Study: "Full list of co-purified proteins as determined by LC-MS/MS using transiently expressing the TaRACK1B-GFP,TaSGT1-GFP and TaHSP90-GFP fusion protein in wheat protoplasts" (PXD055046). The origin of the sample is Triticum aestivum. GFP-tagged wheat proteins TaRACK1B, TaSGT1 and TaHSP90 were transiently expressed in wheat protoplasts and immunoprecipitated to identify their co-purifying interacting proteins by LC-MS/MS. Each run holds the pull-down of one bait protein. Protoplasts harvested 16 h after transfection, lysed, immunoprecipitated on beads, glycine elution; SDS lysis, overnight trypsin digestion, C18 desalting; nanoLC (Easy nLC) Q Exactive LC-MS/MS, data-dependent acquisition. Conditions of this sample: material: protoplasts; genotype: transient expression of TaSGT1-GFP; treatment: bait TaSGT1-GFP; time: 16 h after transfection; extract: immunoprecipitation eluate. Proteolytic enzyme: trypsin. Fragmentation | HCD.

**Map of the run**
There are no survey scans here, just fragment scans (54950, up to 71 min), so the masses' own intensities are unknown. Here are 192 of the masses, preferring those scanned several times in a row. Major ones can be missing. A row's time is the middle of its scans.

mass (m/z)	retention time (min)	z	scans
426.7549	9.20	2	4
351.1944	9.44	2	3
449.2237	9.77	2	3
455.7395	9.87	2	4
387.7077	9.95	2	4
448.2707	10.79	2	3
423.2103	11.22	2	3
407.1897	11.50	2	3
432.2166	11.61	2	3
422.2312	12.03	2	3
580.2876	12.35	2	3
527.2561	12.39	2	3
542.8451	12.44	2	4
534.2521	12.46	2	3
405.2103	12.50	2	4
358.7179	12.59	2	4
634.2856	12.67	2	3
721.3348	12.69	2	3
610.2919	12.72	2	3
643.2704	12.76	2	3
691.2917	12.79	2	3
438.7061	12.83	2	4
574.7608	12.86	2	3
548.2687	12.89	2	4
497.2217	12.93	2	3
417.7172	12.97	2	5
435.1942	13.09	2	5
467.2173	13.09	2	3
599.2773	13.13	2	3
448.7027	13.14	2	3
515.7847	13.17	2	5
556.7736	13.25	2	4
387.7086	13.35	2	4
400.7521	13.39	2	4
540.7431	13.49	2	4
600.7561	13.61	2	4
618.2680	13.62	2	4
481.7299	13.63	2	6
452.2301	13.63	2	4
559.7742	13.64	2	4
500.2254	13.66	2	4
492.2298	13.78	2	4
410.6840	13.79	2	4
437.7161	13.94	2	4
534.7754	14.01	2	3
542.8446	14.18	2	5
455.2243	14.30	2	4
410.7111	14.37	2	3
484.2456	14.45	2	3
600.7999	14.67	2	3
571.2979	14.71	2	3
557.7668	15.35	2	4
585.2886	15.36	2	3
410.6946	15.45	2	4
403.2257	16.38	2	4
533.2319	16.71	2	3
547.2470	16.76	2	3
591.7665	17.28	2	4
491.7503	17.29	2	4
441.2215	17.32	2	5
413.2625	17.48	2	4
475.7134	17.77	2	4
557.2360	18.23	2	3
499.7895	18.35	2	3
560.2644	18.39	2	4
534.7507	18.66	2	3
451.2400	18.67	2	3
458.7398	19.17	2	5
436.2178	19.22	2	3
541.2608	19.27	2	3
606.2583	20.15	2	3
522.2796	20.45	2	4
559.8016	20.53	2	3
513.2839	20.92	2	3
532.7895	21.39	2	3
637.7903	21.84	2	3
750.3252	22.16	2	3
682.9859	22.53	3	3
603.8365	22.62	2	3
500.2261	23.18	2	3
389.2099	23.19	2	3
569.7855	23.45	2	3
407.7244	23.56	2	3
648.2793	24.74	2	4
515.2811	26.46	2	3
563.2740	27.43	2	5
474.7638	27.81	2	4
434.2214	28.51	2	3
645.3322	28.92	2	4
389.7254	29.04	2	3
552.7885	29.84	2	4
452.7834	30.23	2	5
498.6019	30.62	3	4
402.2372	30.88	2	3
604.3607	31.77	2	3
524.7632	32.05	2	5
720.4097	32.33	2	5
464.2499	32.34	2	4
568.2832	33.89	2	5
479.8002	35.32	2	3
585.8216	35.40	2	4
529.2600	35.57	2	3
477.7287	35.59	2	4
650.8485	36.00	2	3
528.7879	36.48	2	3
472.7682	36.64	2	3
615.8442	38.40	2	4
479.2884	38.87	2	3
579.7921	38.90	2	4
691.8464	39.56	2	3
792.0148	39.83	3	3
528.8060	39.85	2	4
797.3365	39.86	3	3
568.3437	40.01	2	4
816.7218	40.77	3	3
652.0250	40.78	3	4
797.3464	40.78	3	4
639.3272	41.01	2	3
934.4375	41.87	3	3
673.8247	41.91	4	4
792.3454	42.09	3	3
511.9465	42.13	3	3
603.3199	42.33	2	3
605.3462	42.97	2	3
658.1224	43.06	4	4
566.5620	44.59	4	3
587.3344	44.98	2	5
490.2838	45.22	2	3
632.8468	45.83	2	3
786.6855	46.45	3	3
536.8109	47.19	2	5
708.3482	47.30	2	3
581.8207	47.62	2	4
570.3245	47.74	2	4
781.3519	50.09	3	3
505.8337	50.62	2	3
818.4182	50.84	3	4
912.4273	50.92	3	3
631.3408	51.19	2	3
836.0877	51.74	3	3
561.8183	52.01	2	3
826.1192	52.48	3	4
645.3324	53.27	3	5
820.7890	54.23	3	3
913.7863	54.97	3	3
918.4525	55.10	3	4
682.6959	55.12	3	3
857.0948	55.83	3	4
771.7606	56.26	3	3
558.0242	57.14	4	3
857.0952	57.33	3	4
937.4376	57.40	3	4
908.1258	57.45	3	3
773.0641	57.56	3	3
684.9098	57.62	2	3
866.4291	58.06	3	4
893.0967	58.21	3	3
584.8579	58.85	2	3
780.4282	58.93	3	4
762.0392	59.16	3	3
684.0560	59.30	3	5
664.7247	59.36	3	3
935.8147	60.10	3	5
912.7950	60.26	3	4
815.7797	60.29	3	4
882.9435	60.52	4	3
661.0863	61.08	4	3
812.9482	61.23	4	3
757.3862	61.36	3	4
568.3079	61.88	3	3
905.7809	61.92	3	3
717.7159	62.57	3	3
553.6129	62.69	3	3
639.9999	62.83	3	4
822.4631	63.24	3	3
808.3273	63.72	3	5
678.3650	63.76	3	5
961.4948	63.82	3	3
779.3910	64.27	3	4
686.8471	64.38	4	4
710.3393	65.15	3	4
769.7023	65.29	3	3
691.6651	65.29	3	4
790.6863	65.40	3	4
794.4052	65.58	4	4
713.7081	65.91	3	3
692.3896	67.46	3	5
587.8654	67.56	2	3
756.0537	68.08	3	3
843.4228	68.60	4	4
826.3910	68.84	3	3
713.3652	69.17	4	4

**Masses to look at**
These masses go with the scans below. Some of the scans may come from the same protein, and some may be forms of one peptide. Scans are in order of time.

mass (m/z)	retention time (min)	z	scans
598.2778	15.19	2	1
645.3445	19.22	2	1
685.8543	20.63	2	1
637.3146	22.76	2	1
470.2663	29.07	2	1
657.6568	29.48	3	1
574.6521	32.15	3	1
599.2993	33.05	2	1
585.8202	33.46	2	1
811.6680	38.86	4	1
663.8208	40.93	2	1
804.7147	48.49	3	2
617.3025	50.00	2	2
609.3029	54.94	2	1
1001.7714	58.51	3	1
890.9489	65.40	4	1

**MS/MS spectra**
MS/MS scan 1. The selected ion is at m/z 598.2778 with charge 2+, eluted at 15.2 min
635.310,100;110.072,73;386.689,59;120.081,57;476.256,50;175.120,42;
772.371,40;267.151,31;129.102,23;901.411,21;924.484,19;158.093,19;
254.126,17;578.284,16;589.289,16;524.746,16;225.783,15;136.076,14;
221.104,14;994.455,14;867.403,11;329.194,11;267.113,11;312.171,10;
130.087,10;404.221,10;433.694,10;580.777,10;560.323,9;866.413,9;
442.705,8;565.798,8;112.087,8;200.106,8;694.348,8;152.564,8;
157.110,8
Fragment ions: 635.310: y6, 110.072: imm. H, 386.689: y7^2, 120.081: imm. F, 175.120: y1, 772.371: y7, 267.151: a2, 901.411: y8, 158.093: y1-NH3, 578.284: y5, 524.746: y9^2, 404.221: y3, 112.087: imm. R-NH3, 157.110: y1-H2O
ID: FFEHGSSTQR, 0.98
Protein: PUM-HD domain-containing protein (LOC123079735, A0A3B6GY25)

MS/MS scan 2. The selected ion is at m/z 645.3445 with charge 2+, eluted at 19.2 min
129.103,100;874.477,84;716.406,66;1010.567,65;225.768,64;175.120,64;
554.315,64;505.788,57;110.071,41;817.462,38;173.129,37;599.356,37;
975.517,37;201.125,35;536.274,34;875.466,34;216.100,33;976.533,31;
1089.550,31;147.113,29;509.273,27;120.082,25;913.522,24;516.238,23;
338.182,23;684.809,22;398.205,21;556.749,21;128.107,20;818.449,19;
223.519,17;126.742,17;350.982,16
Fragment ions: 874.477: y9, 716.406: y7, 175.120: y1, 817.462: y8, 173.129: a2, 975.517: y10, 201.125: b2, 536.274: y11-H2O^2, 216.100: internal GTG, 1089.550: y11, 398.205: b4-H2O
ID: VTNTGTGAQITAR, 0.98
Protein: Barwin domain-containing protein (LOC123186545, A0A3B6B9C6)

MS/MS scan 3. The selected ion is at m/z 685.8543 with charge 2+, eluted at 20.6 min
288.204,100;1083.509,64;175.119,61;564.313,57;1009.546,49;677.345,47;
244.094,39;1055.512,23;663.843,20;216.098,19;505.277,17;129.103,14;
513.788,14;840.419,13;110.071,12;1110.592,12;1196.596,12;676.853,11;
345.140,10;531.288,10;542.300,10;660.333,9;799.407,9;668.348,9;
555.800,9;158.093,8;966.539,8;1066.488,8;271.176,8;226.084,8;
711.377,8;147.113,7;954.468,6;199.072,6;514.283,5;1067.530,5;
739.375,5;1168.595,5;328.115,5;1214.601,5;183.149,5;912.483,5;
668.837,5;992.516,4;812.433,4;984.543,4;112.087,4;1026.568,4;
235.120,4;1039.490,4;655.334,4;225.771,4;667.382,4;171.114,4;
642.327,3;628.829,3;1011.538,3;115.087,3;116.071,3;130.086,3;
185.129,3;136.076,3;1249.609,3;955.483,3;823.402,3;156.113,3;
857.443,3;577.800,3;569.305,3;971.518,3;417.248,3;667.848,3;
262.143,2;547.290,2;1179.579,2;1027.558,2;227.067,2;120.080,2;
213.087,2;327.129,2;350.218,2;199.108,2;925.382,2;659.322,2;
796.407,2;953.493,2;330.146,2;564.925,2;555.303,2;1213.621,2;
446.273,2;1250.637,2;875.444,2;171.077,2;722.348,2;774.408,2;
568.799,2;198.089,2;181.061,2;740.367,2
Fragment ions: 288.204: y2, 1083.509: b9, 175.119: y1, 564.313: y9^2, 1009.546: y8-NH3, 677.345: precursor-NH3^2, 244.094: b2, 1055.512: a9, 216.098: a2, 505.277: y8-NH3^2, 513.788: y8^2, 840.419: b7, 1110.592: y9-NH3, 1196.596: b10, 676.853: precursor-H2O^2, 345.140: b3, 531.288: y4, 660.333: y5, 799.407: y6-NH3, 555.800: y9-NH3^2, 158.093: y1-NH3, 1066.488: b9-NH3, 271.176: y2-NH3, 226.084: b2-H2O, 711.377: b6, 954.468: b8, 739.375: internal PIRENE, 1168.595: a10, 328.115: b3-NH3, 912.483: y7-NH3, 812.433: a7, 112.087: imm. R-NH3, 1026.568: y8, 171.114: internal TP-CO, 642.327: y5-H2O, 628.829: y10^2, 823.402: b7-NH3, 417.248: y3, 1179.579: b10-NH3, 227.067: b2-NH3, 327.129: b3-H2O, 199.108: internal TP, 555.303: y9-H2O^2
ID: NETPIRENEIR, 0.99
Protein: DNA/RNA-binding protein Alba-like domain-containing protein (LOC123091433, A0A3B6IR45)

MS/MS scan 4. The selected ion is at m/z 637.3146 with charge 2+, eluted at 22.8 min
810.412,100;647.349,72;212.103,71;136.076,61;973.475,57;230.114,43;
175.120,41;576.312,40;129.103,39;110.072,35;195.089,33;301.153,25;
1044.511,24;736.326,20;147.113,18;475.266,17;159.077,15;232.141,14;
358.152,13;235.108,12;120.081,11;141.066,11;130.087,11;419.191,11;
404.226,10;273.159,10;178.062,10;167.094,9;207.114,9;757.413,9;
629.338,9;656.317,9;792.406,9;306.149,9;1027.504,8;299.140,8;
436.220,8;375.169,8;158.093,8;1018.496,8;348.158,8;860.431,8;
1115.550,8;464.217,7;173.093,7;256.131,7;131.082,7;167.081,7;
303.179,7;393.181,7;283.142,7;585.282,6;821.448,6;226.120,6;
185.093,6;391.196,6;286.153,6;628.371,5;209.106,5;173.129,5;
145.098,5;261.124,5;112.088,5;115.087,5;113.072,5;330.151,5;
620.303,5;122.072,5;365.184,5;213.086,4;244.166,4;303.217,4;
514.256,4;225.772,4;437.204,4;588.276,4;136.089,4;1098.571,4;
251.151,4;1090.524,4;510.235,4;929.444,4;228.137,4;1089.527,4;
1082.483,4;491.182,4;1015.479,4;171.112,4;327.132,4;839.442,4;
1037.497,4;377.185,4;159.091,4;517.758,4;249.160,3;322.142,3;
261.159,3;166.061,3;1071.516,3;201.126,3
Fragment ions: 810.412: y8, 647.349: y7, 212.103: b3-H2O, 136.076: imm. Y, 973.475: y9, 230.114: b3, 175.120: y1, 576.312: y6, 301.153: b4, 1044.511: y10, 475.266: y5, 159.077: b2, 232.141: y2, 235.108: internal AY, 141.066: b2-H2O, 404.226: y4, 273.159: a4, 207.114: internal AY-CO, 629.338: y7-H2O, 792.406: y8-H2O, 306.149: internal AAY, 436.220: a5, 158.093: y1-NH3, 1115.550: y11, 464.217: b5, 173.093: internal AT, 131.082: a2, 303.179: y3, 393.181: internal SAAY, 283.142: b4-H2O, 286.153: y3-NH3, 145.098: internal AT-CO, 112.088: imm. R-NH3
ID: ASAAYYATATAGR, 0.99
Protein: Gnk2-homologous domain-containing protein (LOC123179993, A0A3B5ZNL1)

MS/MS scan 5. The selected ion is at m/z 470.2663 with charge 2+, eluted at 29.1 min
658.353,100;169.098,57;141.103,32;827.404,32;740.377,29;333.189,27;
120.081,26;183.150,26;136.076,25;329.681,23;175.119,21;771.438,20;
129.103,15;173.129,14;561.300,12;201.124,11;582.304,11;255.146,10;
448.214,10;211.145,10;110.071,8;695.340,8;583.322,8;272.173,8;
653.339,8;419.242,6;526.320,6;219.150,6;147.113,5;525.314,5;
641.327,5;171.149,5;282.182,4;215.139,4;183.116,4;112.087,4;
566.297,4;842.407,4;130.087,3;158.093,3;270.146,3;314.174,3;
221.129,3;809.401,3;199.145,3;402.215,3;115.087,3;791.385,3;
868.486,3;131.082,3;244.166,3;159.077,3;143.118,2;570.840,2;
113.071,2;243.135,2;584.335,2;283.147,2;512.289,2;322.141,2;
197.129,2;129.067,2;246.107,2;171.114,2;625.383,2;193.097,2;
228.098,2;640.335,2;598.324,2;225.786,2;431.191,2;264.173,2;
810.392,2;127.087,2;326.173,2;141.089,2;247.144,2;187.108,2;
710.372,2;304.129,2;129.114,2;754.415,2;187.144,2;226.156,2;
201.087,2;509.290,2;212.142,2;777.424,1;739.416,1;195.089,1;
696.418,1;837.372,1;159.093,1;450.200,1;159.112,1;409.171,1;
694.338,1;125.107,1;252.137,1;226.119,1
Fragment ions: 658.353: y6, 169.098: b2, 141.103: a2, 333.189: y3, 183.150: internal PL-CO, 329.681: y6^2, 175.119: y1, 771.438: y7, 561.300: y5, 448.214: y4, 211.145: internal PL, 641.327: y6-NH3, 282.182: b3, 112.087: imm. R-NH3, 158.093: y1-NH3, 868.486: y8, 131.082: internal GT-CO, 159.077: internal GT, 431.191: y4-NH3, 264.173: b3-H2O, 326.173: internal PLD, 129.114: imm. R, 754.415: y7-NH3
ID: APLPLDGTR, 0.98
Protein: Putative acyl transferase 3 (acT3, A6Q0N8)

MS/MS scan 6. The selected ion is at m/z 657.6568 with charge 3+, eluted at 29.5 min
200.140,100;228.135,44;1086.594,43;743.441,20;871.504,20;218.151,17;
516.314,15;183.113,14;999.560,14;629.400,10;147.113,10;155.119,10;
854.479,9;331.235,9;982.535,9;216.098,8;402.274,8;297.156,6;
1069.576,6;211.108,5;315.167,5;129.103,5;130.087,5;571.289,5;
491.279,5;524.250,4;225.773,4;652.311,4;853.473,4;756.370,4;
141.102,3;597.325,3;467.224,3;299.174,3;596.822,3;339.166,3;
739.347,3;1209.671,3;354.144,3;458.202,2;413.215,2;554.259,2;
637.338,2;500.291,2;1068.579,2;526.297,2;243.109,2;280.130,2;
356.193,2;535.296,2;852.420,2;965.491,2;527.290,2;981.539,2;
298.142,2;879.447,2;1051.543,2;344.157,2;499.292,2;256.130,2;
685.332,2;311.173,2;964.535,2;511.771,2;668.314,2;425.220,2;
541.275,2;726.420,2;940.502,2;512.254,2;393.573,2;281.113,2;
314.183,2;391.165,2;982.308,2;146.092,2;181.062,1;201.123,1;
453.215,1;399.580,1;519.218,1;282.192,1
Fragment ions: nothing assigned
ID: unassigned
Part of the spectrum fits: NLSQQNLNALAK, charge 2, m/z 657.36; its peaks: 147.113: y1, 218.151: y2, 228.135: b2, 315.167: b3, 331.235: y3, 402.274: y4, 516.314: y5, 629.400: y6, 743.441: y7, 871.504: y8, 999.560: y9, 1086.594: y10

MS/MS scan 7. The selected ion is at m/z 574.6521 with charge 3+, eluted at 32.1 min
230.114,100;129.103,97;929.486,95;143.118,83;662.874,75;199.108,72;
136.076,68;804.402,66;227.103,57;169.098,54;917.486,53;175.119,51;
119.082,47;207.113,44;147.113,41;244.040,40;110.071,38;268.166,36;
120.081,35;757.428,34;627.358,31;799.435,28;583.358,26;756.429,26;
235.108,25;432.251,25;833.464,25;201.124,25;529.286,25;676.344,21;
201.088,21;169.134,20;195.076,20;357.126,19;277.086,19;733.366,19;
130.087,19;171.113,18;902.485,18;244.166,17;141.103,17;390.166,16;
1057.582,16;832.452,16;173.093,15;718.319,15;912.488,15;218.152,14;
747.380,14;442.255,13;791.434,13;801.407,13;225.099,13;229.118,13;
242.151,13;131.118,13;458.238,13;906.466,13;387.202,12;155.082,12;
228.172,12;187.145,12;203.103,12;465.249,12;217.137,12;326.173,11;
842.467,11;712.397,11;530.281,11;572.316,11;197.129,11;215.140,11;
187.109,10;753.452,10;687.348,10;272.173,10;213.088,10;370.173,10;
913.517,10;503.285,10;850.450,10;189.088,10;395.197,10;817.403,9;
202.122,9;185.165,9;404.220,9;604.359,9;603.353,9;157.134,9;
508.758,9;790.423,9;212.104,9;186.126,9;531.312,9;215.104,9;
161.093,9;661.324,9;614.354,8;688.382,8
Fragment ions: 129.103: y1-H2O, 929.486: y7, 143.118: a2, 662.874: y11^2, 147.113: y1, 268.166: b3, 733.366: y5, 130.087: y1-NH3, 171.113: b2, 1057.582: y8, 465.249: y7^2, 614.354: y10^2
ID: GLPEPAVKPVWDREK selected as M+1, 0.99
Protein: Putative acyl transferase 3 (acT3, A6Q0N8)

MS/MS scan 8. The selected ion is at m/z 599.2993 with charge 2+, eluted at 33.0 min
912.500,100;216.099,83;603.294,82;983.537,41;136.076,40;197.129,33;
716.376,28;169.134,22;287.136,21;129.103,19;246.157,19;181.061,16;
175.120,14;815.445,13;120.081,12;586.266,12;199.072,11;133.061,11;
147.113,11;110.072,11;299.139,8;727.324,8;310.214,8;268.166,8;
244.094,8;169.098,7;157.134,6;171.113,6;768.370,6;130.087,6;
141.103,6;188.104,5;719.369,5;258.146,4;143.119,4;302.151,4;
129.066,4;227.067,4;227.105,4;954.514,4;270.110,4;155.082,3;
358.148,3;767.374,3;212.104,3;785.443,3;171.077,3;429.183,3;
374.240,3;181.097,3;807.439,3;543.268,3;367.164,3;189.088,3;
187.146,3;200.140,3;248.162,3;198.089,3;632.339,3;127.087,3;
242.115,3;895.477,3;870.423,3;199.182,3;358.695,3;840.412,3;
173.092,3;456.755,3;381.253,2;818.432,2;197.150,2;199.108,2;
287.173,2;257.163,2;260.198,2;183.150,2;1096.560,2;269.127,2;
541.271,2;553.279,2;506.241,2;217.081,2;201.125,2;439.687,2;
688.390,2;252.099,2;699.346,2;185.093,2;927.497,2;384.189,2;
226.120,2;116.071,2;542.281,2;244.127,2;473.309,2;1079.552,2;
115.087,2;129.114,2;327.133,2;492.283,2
Fragment ions: 216.099: a2, 136.076: imm. Y, 129.103: y1-H2O, 120.081: imm. F, 147.113: y1, 244.094: b2, 130.087: y1-NH3, 258.146: y2-NH3, 227.067: b2-NH3, 954.514: y8, 374.240: y3, 807.439: y7, 257.163: y2-H2O, 473.309: y4
ID: DQFGNYVVQK, 0.95
Protein: PUM-HD domain-containing protein (LOC123079735, A0A3B6GY25)
Likely also present: SQAPVIPMEAR, charge 2, m/z 599.81; its peaks: 175.120: y1, 246.157: y2, 287.136: b3, 384.189: b4, 506.241: y4, 603.294: y5, 716.376: y6, 815.445: y7, 912.500: y8, 983.537: y9

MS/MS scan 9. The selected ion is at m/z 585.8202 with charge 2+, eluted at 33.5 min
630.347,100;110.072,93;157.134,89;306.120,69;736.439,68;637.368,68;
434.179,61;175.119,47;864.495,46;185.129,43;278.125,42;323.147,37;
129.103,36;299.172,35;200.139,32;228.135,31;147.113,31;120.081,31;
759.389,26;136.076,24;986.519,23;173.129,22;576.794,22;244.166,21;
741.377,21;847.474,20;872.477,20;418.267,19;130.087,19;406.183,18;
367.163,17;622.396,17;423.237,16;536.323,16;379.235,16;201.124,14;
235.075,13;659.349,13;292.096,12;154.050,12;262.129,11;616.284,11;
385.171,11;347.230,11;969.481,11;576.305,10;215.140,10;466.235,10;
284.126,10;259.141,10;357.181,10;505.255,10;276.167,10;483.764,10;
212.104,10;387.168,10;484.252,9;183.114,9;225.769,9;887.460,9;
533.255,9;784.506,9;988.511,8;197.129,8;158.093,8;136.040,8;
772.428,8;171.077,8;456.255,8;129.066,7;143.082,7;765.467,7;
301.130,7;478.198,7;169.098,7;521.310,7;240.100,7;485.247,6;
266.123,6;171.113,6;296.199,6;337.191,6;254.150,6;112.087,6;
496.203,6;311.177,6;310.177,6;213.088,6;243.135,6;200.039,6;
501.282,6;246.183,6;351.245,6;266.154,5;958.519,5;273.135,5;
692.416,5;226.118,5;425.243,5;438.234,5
Fragment ions: 630.347: y6, 157.134: a2, 185.129: b2, 129.103: y1-H2O, 299.172: b3, 147.113: y1, 759.389: y7, 986.519: y9, 741.377: y7-H2O, 872.477: y8, 418.267: y4, 130.087: y1-NH3, 385.171: internal PDAT, 347.230: y3, 284.126: internal PDA, 485.247: y9-NH3^2, 246.183: y2
ID: ALNLEPDATVK, 0.99
Protein: Putative acyl transferase 3 (acT3, A6Q0N8)

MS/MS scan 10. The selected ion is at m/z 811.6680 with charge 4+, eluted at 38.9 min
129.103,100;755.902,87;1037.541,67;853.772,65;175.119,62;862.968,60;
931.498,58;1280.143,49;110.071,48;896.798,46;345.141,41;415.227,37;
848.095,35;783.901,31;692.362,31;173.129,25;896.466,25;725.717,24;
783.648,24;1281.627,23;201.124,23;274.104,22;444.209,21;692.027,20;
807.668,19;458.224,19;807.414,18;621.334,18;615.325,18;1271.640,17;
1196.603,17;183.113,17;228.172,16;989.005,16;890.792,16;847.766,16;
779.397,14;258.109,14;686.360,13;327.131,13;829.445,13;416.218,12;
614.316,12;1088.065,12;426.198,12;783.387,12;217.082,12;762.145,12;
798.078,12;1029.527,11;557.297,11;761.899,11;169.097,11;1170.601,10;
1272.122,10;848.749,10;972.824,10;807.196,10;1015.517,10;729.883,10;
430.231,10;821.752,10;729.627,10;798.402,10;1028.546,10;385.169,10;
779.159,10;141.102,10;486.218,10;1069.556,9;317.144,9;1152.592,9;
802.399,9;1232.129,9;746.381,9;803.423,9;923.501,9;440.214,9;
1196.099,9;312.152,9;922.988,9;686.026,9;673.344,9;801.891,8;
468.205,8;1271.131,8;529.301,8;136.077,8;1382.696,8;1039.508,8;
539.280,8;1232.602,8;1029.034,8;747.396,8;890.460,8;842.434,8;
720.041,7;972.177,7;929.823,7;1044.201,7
Fragment ions: 755.902: y12^2, 1037.541: y17^2, 853.772: y22^3, 175.119: y1, 862.968: y14^2, 931.498: y15^2, 1280.143: y22^2, 110.071: imm. H, 896.798: y23^3 M+1, 345.141: internal SEGA, 415.227: y6^2, 692.362: y17^3 M+1, 173.129: a2, 896.466: y23^3, 725.717: y18^3, 201.124: b2, 274.104: internal SEG, 692.027: y17^3, 807.668: precursor-NH3^4 M+1, 458.224: b5, 807.414: precursor-NH3^4, 621.334: y15^3, 1271.640: y22-NH3^2, 1196.603: y20^2 M+1, 183.113: b2-H2O, 228.172: internal VK, 989.005: y16^2, 258.109: internal EGA, 829.445: y6, 1088.065: y18^2, 217.082: internal SE, 1029.527: y17-NH3^2 M+1, 557.297: b6, 169.097: internal PA, 1170.601: b12, 430.231: a5, 141.102: internal PA-CO, 486.218: internal PASET, 1069.556: b11, 1152.592: y19^2, 802.399: b16-H2O^2 M+1, 440.214: b5-H2O, 1196.099: y20^2, 312.152: b3-H2O, 922.988: y15-NH3^2, 673.344: y5, 801.891: b16-H2O^2, 1271.131: y22-H2O^2, 529.301: a6, 136.077: imm. Y, 1382.696: b14, 539.280: b6-H2O, 1029.034: y17-NH3^2, 747.396: y12-NH3^2, 972.177: y26^3, 1044.201: y28^3
ID: ISEGAVKPASETPDHTLPLAWVDRYPTHR, 0.99
Protein: Putative acyl transferase 3 (acT3, A6Q0N8)

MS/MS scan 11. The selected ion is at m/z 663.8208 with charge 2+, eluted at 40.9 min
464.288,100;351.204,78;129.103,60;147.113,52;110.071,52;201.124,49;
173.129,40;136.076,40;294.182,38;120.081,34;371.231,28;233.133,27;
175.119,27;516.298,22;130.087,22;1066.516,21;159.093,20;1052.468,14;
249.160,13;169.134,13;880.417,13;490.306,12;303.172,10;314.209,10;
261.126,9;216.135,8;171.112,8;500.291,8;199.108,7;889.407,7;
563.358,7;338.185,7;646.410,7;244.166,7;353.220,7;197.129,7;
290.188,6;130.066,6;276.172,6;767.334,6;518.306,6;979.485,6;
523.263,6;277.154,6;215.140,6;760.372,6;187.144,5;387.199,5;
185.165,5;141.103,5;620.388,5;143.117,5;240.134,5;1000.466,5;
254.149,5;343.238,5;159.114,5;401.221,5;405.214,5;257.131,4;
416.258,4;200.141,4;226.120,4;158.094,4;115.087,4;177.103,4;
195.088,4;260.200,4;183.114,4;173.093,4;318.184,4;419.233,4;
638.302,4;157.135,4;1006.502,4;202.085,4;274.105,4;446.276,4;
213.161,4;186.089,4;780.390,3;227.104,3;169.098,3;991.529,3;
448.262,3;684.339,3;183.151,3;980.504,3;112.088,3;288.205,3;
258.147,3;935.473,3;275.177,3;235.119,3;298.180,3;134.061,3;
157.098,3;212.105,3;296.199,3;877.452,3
Fragment ions: 120.081: imm. F, 233.133: a2, 175.119: y1, 1066.516: y9, 880.417: y7, 261.126: b2, 197.129: b2-CH4SO, 767.334: y6, 979.485: y8, 523.263: y4, 158.094: y1-NH3, 112.088: imm. R-NH3
ID: M(ox)ISVLEDNFSR, 0.90
Protein: Exocyst complex component (CFC21_047212, A0A9R1K0Q1)
Likely also present: LYYEEDPMLR, charge 2, m/z 664.81; its peaks: 277.154: b2, 288.205: y2, 516.298: y4, 760.372: y6, 889.407: y7, 1052.468: y8

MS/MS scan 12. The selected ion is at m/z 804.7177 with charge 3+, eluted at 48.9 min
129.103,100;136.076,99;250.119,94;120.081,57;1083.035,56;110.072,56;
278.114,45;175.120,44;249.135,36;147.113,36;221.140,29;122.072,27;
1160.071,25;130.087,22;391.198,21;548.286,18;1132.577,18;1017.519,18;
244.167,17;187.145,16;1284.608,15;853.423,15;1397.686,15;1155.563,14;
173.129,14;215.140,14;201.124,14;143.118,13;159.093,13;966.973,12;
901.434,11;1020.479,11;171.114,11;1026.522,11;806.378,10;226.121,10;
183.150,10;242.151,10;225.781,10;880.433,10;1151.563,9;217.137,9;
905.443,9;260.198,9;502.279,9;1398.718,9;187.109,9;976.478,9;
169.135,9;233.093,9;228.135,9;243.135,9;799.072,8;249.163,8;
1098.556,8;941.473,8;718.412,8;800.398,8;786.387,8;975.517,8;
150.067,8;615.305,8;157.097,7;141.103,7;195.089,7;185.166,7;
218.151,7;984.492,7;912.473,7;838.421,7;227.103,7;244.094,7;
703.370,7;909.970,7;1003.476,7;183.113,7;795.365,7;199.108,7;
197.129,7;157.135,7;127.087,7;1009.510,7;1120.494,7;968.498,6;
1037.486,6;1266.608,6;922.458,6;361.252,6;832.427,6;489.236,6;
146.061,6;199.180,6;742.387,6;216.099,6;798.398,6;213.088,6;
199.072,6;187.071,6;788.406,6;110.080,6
Fragment ions: 129.103: y1-H2O, 136.076: imm. Y, 250.119: a2, 110.072: imm. H, 278.114: b2, 147.113: y1, 130.087: y1-NH3, 391.198: b3, 1284.608: y11, 1397.686: y12, 1155.563: y10, 901.434: y16^2, 1026.522: y9, 260.198: y2, 912.473: y8, 838.421: y7-NH3, 1009.510: y9-NH3, 1266.608: y11-H2O
ID: NYIGYGM(ox)SLLEENGHDEITIK, 0.99
Protein: DNA/RNA-binding protein Alba-like domain-containing protein (LOC123091433, A0A3B6IR45)

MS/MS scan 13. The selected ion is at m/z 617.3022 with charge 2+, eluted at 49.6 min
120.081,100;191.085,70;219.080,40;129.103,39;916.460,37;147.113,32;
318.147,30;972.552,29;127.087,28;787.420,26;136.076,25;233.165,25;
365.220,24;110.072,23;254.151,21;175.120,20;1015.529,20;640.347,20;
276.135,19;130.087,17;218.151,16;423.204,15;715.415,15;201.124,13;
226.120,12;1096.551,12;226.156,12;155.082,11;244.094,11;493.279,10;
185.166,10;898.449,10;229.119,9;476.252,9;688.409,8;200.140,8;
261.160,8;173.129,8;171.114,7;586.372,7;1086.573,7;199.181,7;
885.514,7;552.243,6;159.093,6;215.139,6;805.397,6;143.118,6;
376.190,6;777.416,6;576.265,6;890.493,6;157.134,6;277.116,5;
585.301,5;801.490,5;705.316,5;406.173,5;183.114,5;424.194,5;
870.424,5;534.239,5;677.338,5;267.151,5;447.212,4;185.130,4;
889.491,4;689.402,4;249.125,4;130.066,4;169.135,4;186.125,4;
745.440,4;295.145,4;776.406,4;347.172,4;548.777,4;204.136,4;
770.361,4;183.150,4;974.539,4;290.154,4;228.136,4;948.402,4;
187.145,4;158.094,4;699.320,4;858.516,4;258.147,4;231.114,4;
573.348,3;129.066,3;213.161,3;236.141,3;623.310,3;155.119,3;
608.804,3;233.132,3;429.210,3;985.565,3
Fragment ions: 120.081: imm. F, 191.085: a2, 219.080: b2, 129.103: y1-H2O, 916.460: y7, 147.113: y1, 318.147: b3, 787.420: y6, 365.220: y3, 254.151: b3-CH4SO, 1015.529: y8, 640.347: y5, 276.135: internal FQ, 130.087: y1-NH3, 218.151: y2, 423.204: internal FFQ, 201.124: y2-NH3, 155.082: b2-CH4SO, 493.279: y4, 898.449: y7-H2O, 229.119: internal VE, 476.252: y4-NH3, 200.140: y2-H2O, 171.114: internal AV, 1086.573: y9, 552.243: internal EFFQ, 805.397: b7-CH4SO, 143.118: internal AV-CO, 376.190: internal VEF, 585.301: precursor-CH4SO^2, 267.151: internal FF-CO, 295.145: internal FF, 347.172: internal QFA, 290.154: a3
ID: M(ox)AVEFFQFAK, 0.99
Protein: Putative acyl transferase 3 (acT3, A6Q0N8)

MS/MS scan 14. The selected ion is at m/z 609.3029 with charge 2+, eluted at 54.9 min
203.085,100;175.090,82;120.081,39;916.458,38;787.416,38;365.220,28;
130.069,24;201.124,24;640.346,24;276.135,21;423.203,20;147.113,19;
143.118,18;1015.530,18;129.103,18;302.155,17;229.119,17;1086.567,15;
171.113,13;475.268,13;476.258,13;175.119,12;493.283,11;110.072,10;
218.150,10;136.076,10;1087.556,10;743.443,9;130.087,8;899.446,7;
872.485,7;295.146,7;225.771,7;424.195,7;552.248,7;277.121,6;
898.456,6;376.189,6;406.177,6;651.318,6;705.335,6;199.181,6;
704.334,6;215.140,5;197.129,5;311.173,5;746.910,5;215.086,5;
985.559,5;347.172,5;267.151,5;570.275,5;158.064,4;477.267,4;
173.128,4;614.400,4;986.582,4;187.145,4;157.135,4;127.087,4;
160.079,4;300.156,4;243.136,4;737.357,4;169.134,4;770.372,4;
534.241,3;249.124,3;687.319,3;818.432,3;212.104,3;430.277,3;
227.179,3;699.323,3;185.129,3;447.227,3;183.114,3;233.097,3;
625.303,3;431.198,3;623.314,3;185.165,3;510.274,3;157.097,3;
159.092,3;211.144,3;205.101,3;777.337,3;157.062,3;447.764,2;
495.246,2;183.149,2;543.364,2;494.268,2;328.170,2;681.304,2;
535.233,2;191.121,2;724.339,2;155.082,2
Relative to scan 13, this peptide measures about 16.00 Da lighter. The peaks in common include that scan's y2, y3, y4, y5, y6, y7, y8 and y9. Moved by the same mass: that scan's b2 to 203.085, b3 to 302.155.
Fragment ions: 203.085: b2, 175.090: a2, 120.081: imm. F, 916.458: y7, 787.416: y6, 365.220: y3, 201.124: y2-NH3, 640.346: y5, 276.135: internal FQ, 423.203: internal FFQ, 147.113: y1, 143.118: internal AV-CO, 1015.530: y8, 129.103: y1-H2O, 302.155: b3, 229.119: internal VE, 1086.567: y9, 171.113: internal AV, 475.268: y4-H2O, 493.283: y4, 218.150: y2, 130.087: y1-NH3, 295.146: internal FF, 552.248: internal EFFQ, 277.121: internal EF, 898.456: y7-H2O, 376.189: internal VEF, 347.172: internal QFA, 267.151: internal FF-CO, 570.275: internal FFQF, 300.156: internal AVE, 249.124: internal EF-CO, 447.227: internal AVEF, 431.198: b4
ID: MAVEFFQFAK, 0.99
Protein: Putative acyl transferase 3 (acT3, A6Q0N8)
Likely also present: MTLEEALAIAR, charge 2, m/z 609.33; its peaks: 175.119: y1, 233.097: b2, 430.277: y4, 543.364: y5, 614.400: y6, 743.443: y7, 872.485: y8

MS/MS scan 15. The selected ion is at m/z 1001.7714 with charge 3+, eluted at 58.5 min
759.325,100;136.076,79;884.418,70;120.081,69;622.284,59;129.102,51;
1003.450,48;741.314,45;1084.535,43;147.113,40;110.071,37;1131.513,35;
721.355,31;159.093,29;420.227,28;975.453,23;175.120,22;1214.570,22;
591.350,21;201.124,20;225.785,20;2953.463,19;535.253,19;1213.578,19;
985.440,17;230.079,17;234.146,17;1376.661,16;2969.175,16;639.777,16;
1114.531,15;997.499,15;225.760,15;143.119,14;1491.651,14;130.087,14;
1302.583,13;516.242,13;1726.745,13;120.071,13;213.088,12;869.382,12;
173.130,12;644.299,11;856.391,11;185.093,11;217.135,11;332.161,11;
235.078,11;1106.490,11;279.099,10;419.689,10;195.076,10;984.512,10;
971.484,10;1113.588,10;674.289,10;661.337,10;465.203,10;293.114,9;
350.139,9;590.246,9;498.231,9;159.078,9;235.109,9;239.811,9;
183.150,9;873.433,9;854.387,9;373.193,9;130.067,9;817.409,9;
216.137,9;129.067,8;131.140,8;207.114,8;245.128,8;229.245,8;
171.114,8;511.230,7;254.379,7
Fragment ions: 759.325: b6, 136.076: imm. Y, 884.418: y7, 120.081: imm. F, 622.284: y5, 129.102: y1-H2O, 1003.450: b8, 741.314: b6-H2O, 1084.535: y9, 147.113: y1, 1131.513: b9, 721.355: y6, 159.093: imm. W, 420.227: y3, 975.453: a8, 201.124: internal SI, 535.253: y4, 1213.578: y10, 985.440: b8-H2O, 234.146: y2, 639.777: b10^2, 997.499: y8, 130.087: y1-NH3, 516.242: b4, 1726.745: b14-CH4SO, 213.088: internal DP, 173.130: internal SI-CO, 644.299: b5, 856.391: b7, 185.093: internal DP-CO, 217.135: internal PF-CO, 279.099: internal DY, 419.689: b7-H2O^2, 674.289: b11-H2O^2, 465.203: internal YVSD, 293.114: internal YE, 498.231: b4-H2O, 235.109: internal SF, 854.387: y14-H2O^2, 216.137: y2-H2O, 207.114: internal SF-CO, 245.128: internal PF
ID: EETRQDPFQM(ox)SFDYESIYVSDWSK, 0.99
Protein: Putative acyl transferase 3 (acT3, A6Q0N8)

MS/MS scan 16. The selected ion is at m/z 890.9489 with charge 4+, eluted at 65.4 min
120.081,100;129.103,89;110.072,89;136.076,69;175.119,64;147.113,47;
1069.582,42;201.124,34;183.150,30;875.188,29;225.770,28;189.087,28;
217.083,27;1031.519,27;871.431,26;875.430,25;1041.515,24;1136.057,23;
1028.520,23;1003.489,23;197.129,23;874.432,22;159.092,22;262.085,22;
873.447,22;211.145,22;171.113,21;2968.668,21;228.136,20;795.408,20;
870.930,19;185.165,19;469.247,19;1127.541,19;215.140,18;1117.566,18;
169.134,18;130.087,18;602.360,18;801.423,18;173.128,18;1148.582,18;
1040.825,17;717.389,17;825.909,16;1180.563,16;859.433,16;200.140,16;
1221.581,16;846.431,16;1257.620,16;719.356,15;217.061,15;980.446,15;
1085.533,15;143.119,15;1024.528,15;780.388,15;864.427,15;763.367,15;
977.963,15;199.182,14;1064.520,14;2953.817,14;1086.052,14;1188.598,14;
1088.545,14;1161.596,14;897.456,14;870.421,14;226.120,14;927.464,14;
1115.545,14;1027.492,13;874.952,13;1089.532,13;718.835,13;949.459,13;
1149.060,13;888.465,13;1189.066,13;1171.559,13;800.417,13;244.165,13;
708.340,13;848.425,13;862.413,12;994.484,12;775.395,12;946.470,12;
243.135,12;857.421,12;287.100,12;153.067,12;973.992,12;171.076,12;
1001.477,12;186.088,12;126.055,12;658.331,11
Fragment ions: nothing assigned
ID: unidentified

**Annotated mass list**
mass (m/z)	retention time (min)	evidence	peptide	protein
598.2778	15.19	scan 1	FFEHGSSTQR	PUM-HD domain-containing protein (A0A3B6GY25)
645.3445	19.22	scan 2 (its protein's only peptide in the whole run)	VTNTGTGAQITAR	Barwin domain-containing protein (A0A3B6B9C6) (rests on one peptide)
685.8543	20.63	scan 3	NETPIRENEIR	DNA/RNA-binding protein Alba-like domain-containing protein (A0A3B6IR45)
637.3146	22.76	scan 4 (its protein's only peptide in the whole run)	ASAAYYATATAGR	Gnk2-homologous domain-containing protein (A0A3B5ZNL1) (rests on one peptide)
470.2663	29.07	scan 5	APLPLDGTR	acT3
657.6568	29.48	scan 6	no label	-
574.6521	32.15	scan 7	GLPEPAVKPVWDREK selected as M+1	acT3
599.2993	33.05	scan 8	DQFGNYVVQK	PUM-HD domain-containing protein (A0A3B6GY25)
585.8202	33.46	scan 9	ALNLEPDATVK	acT3
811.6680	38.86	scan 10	ISEGAVKPASETPDHTLPLAWVDRYPTHR	acT3
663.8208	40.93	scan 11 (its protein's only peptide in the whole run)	M(ox)ISVLEDNFSR	Exocyst complex component (A0A9R1K0Q1) (rests on one peptide)
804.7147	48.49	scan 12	NYIGYGM(ox)SLLEENGHDEITIK	DNA/RNA-binding protein Alba-like domain-containing protein (A0A3B6IR45)
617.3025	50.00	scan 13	M(ox)AVEFFQFAK	acT3
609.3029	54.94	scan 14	MAVEFFQFAK	acT3
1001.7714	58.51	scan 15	EETRQDPFQM(ox)SFDYESIYVSDWSK	acT3
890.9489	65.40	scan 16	no label	-

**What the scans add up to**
- Scans 1 and 8: 2 peptides of PUM-HD domain-containing protein (LOC123079735, A0A3B6GY25). These scans cover residues 782-791 and 995-1004 of its 1061 residues.
- Scans 3 and 12: 2 peptides of DNA/RNA-binding protein Alba-like domain-containing protein (LOC123091433, A0A3B6IR45). These scans cover residues 12-22 and 31-51 of its 325 residues.
- Scans 5, 7, 9, 10, 13, 14 and 15: 6 peptides of Putative acyl transferase 3 (acT3, A6Q0N8). These scans cover residues 26-54, 197-211, 274-284, 337-370 and 403-411 of its 434 residues.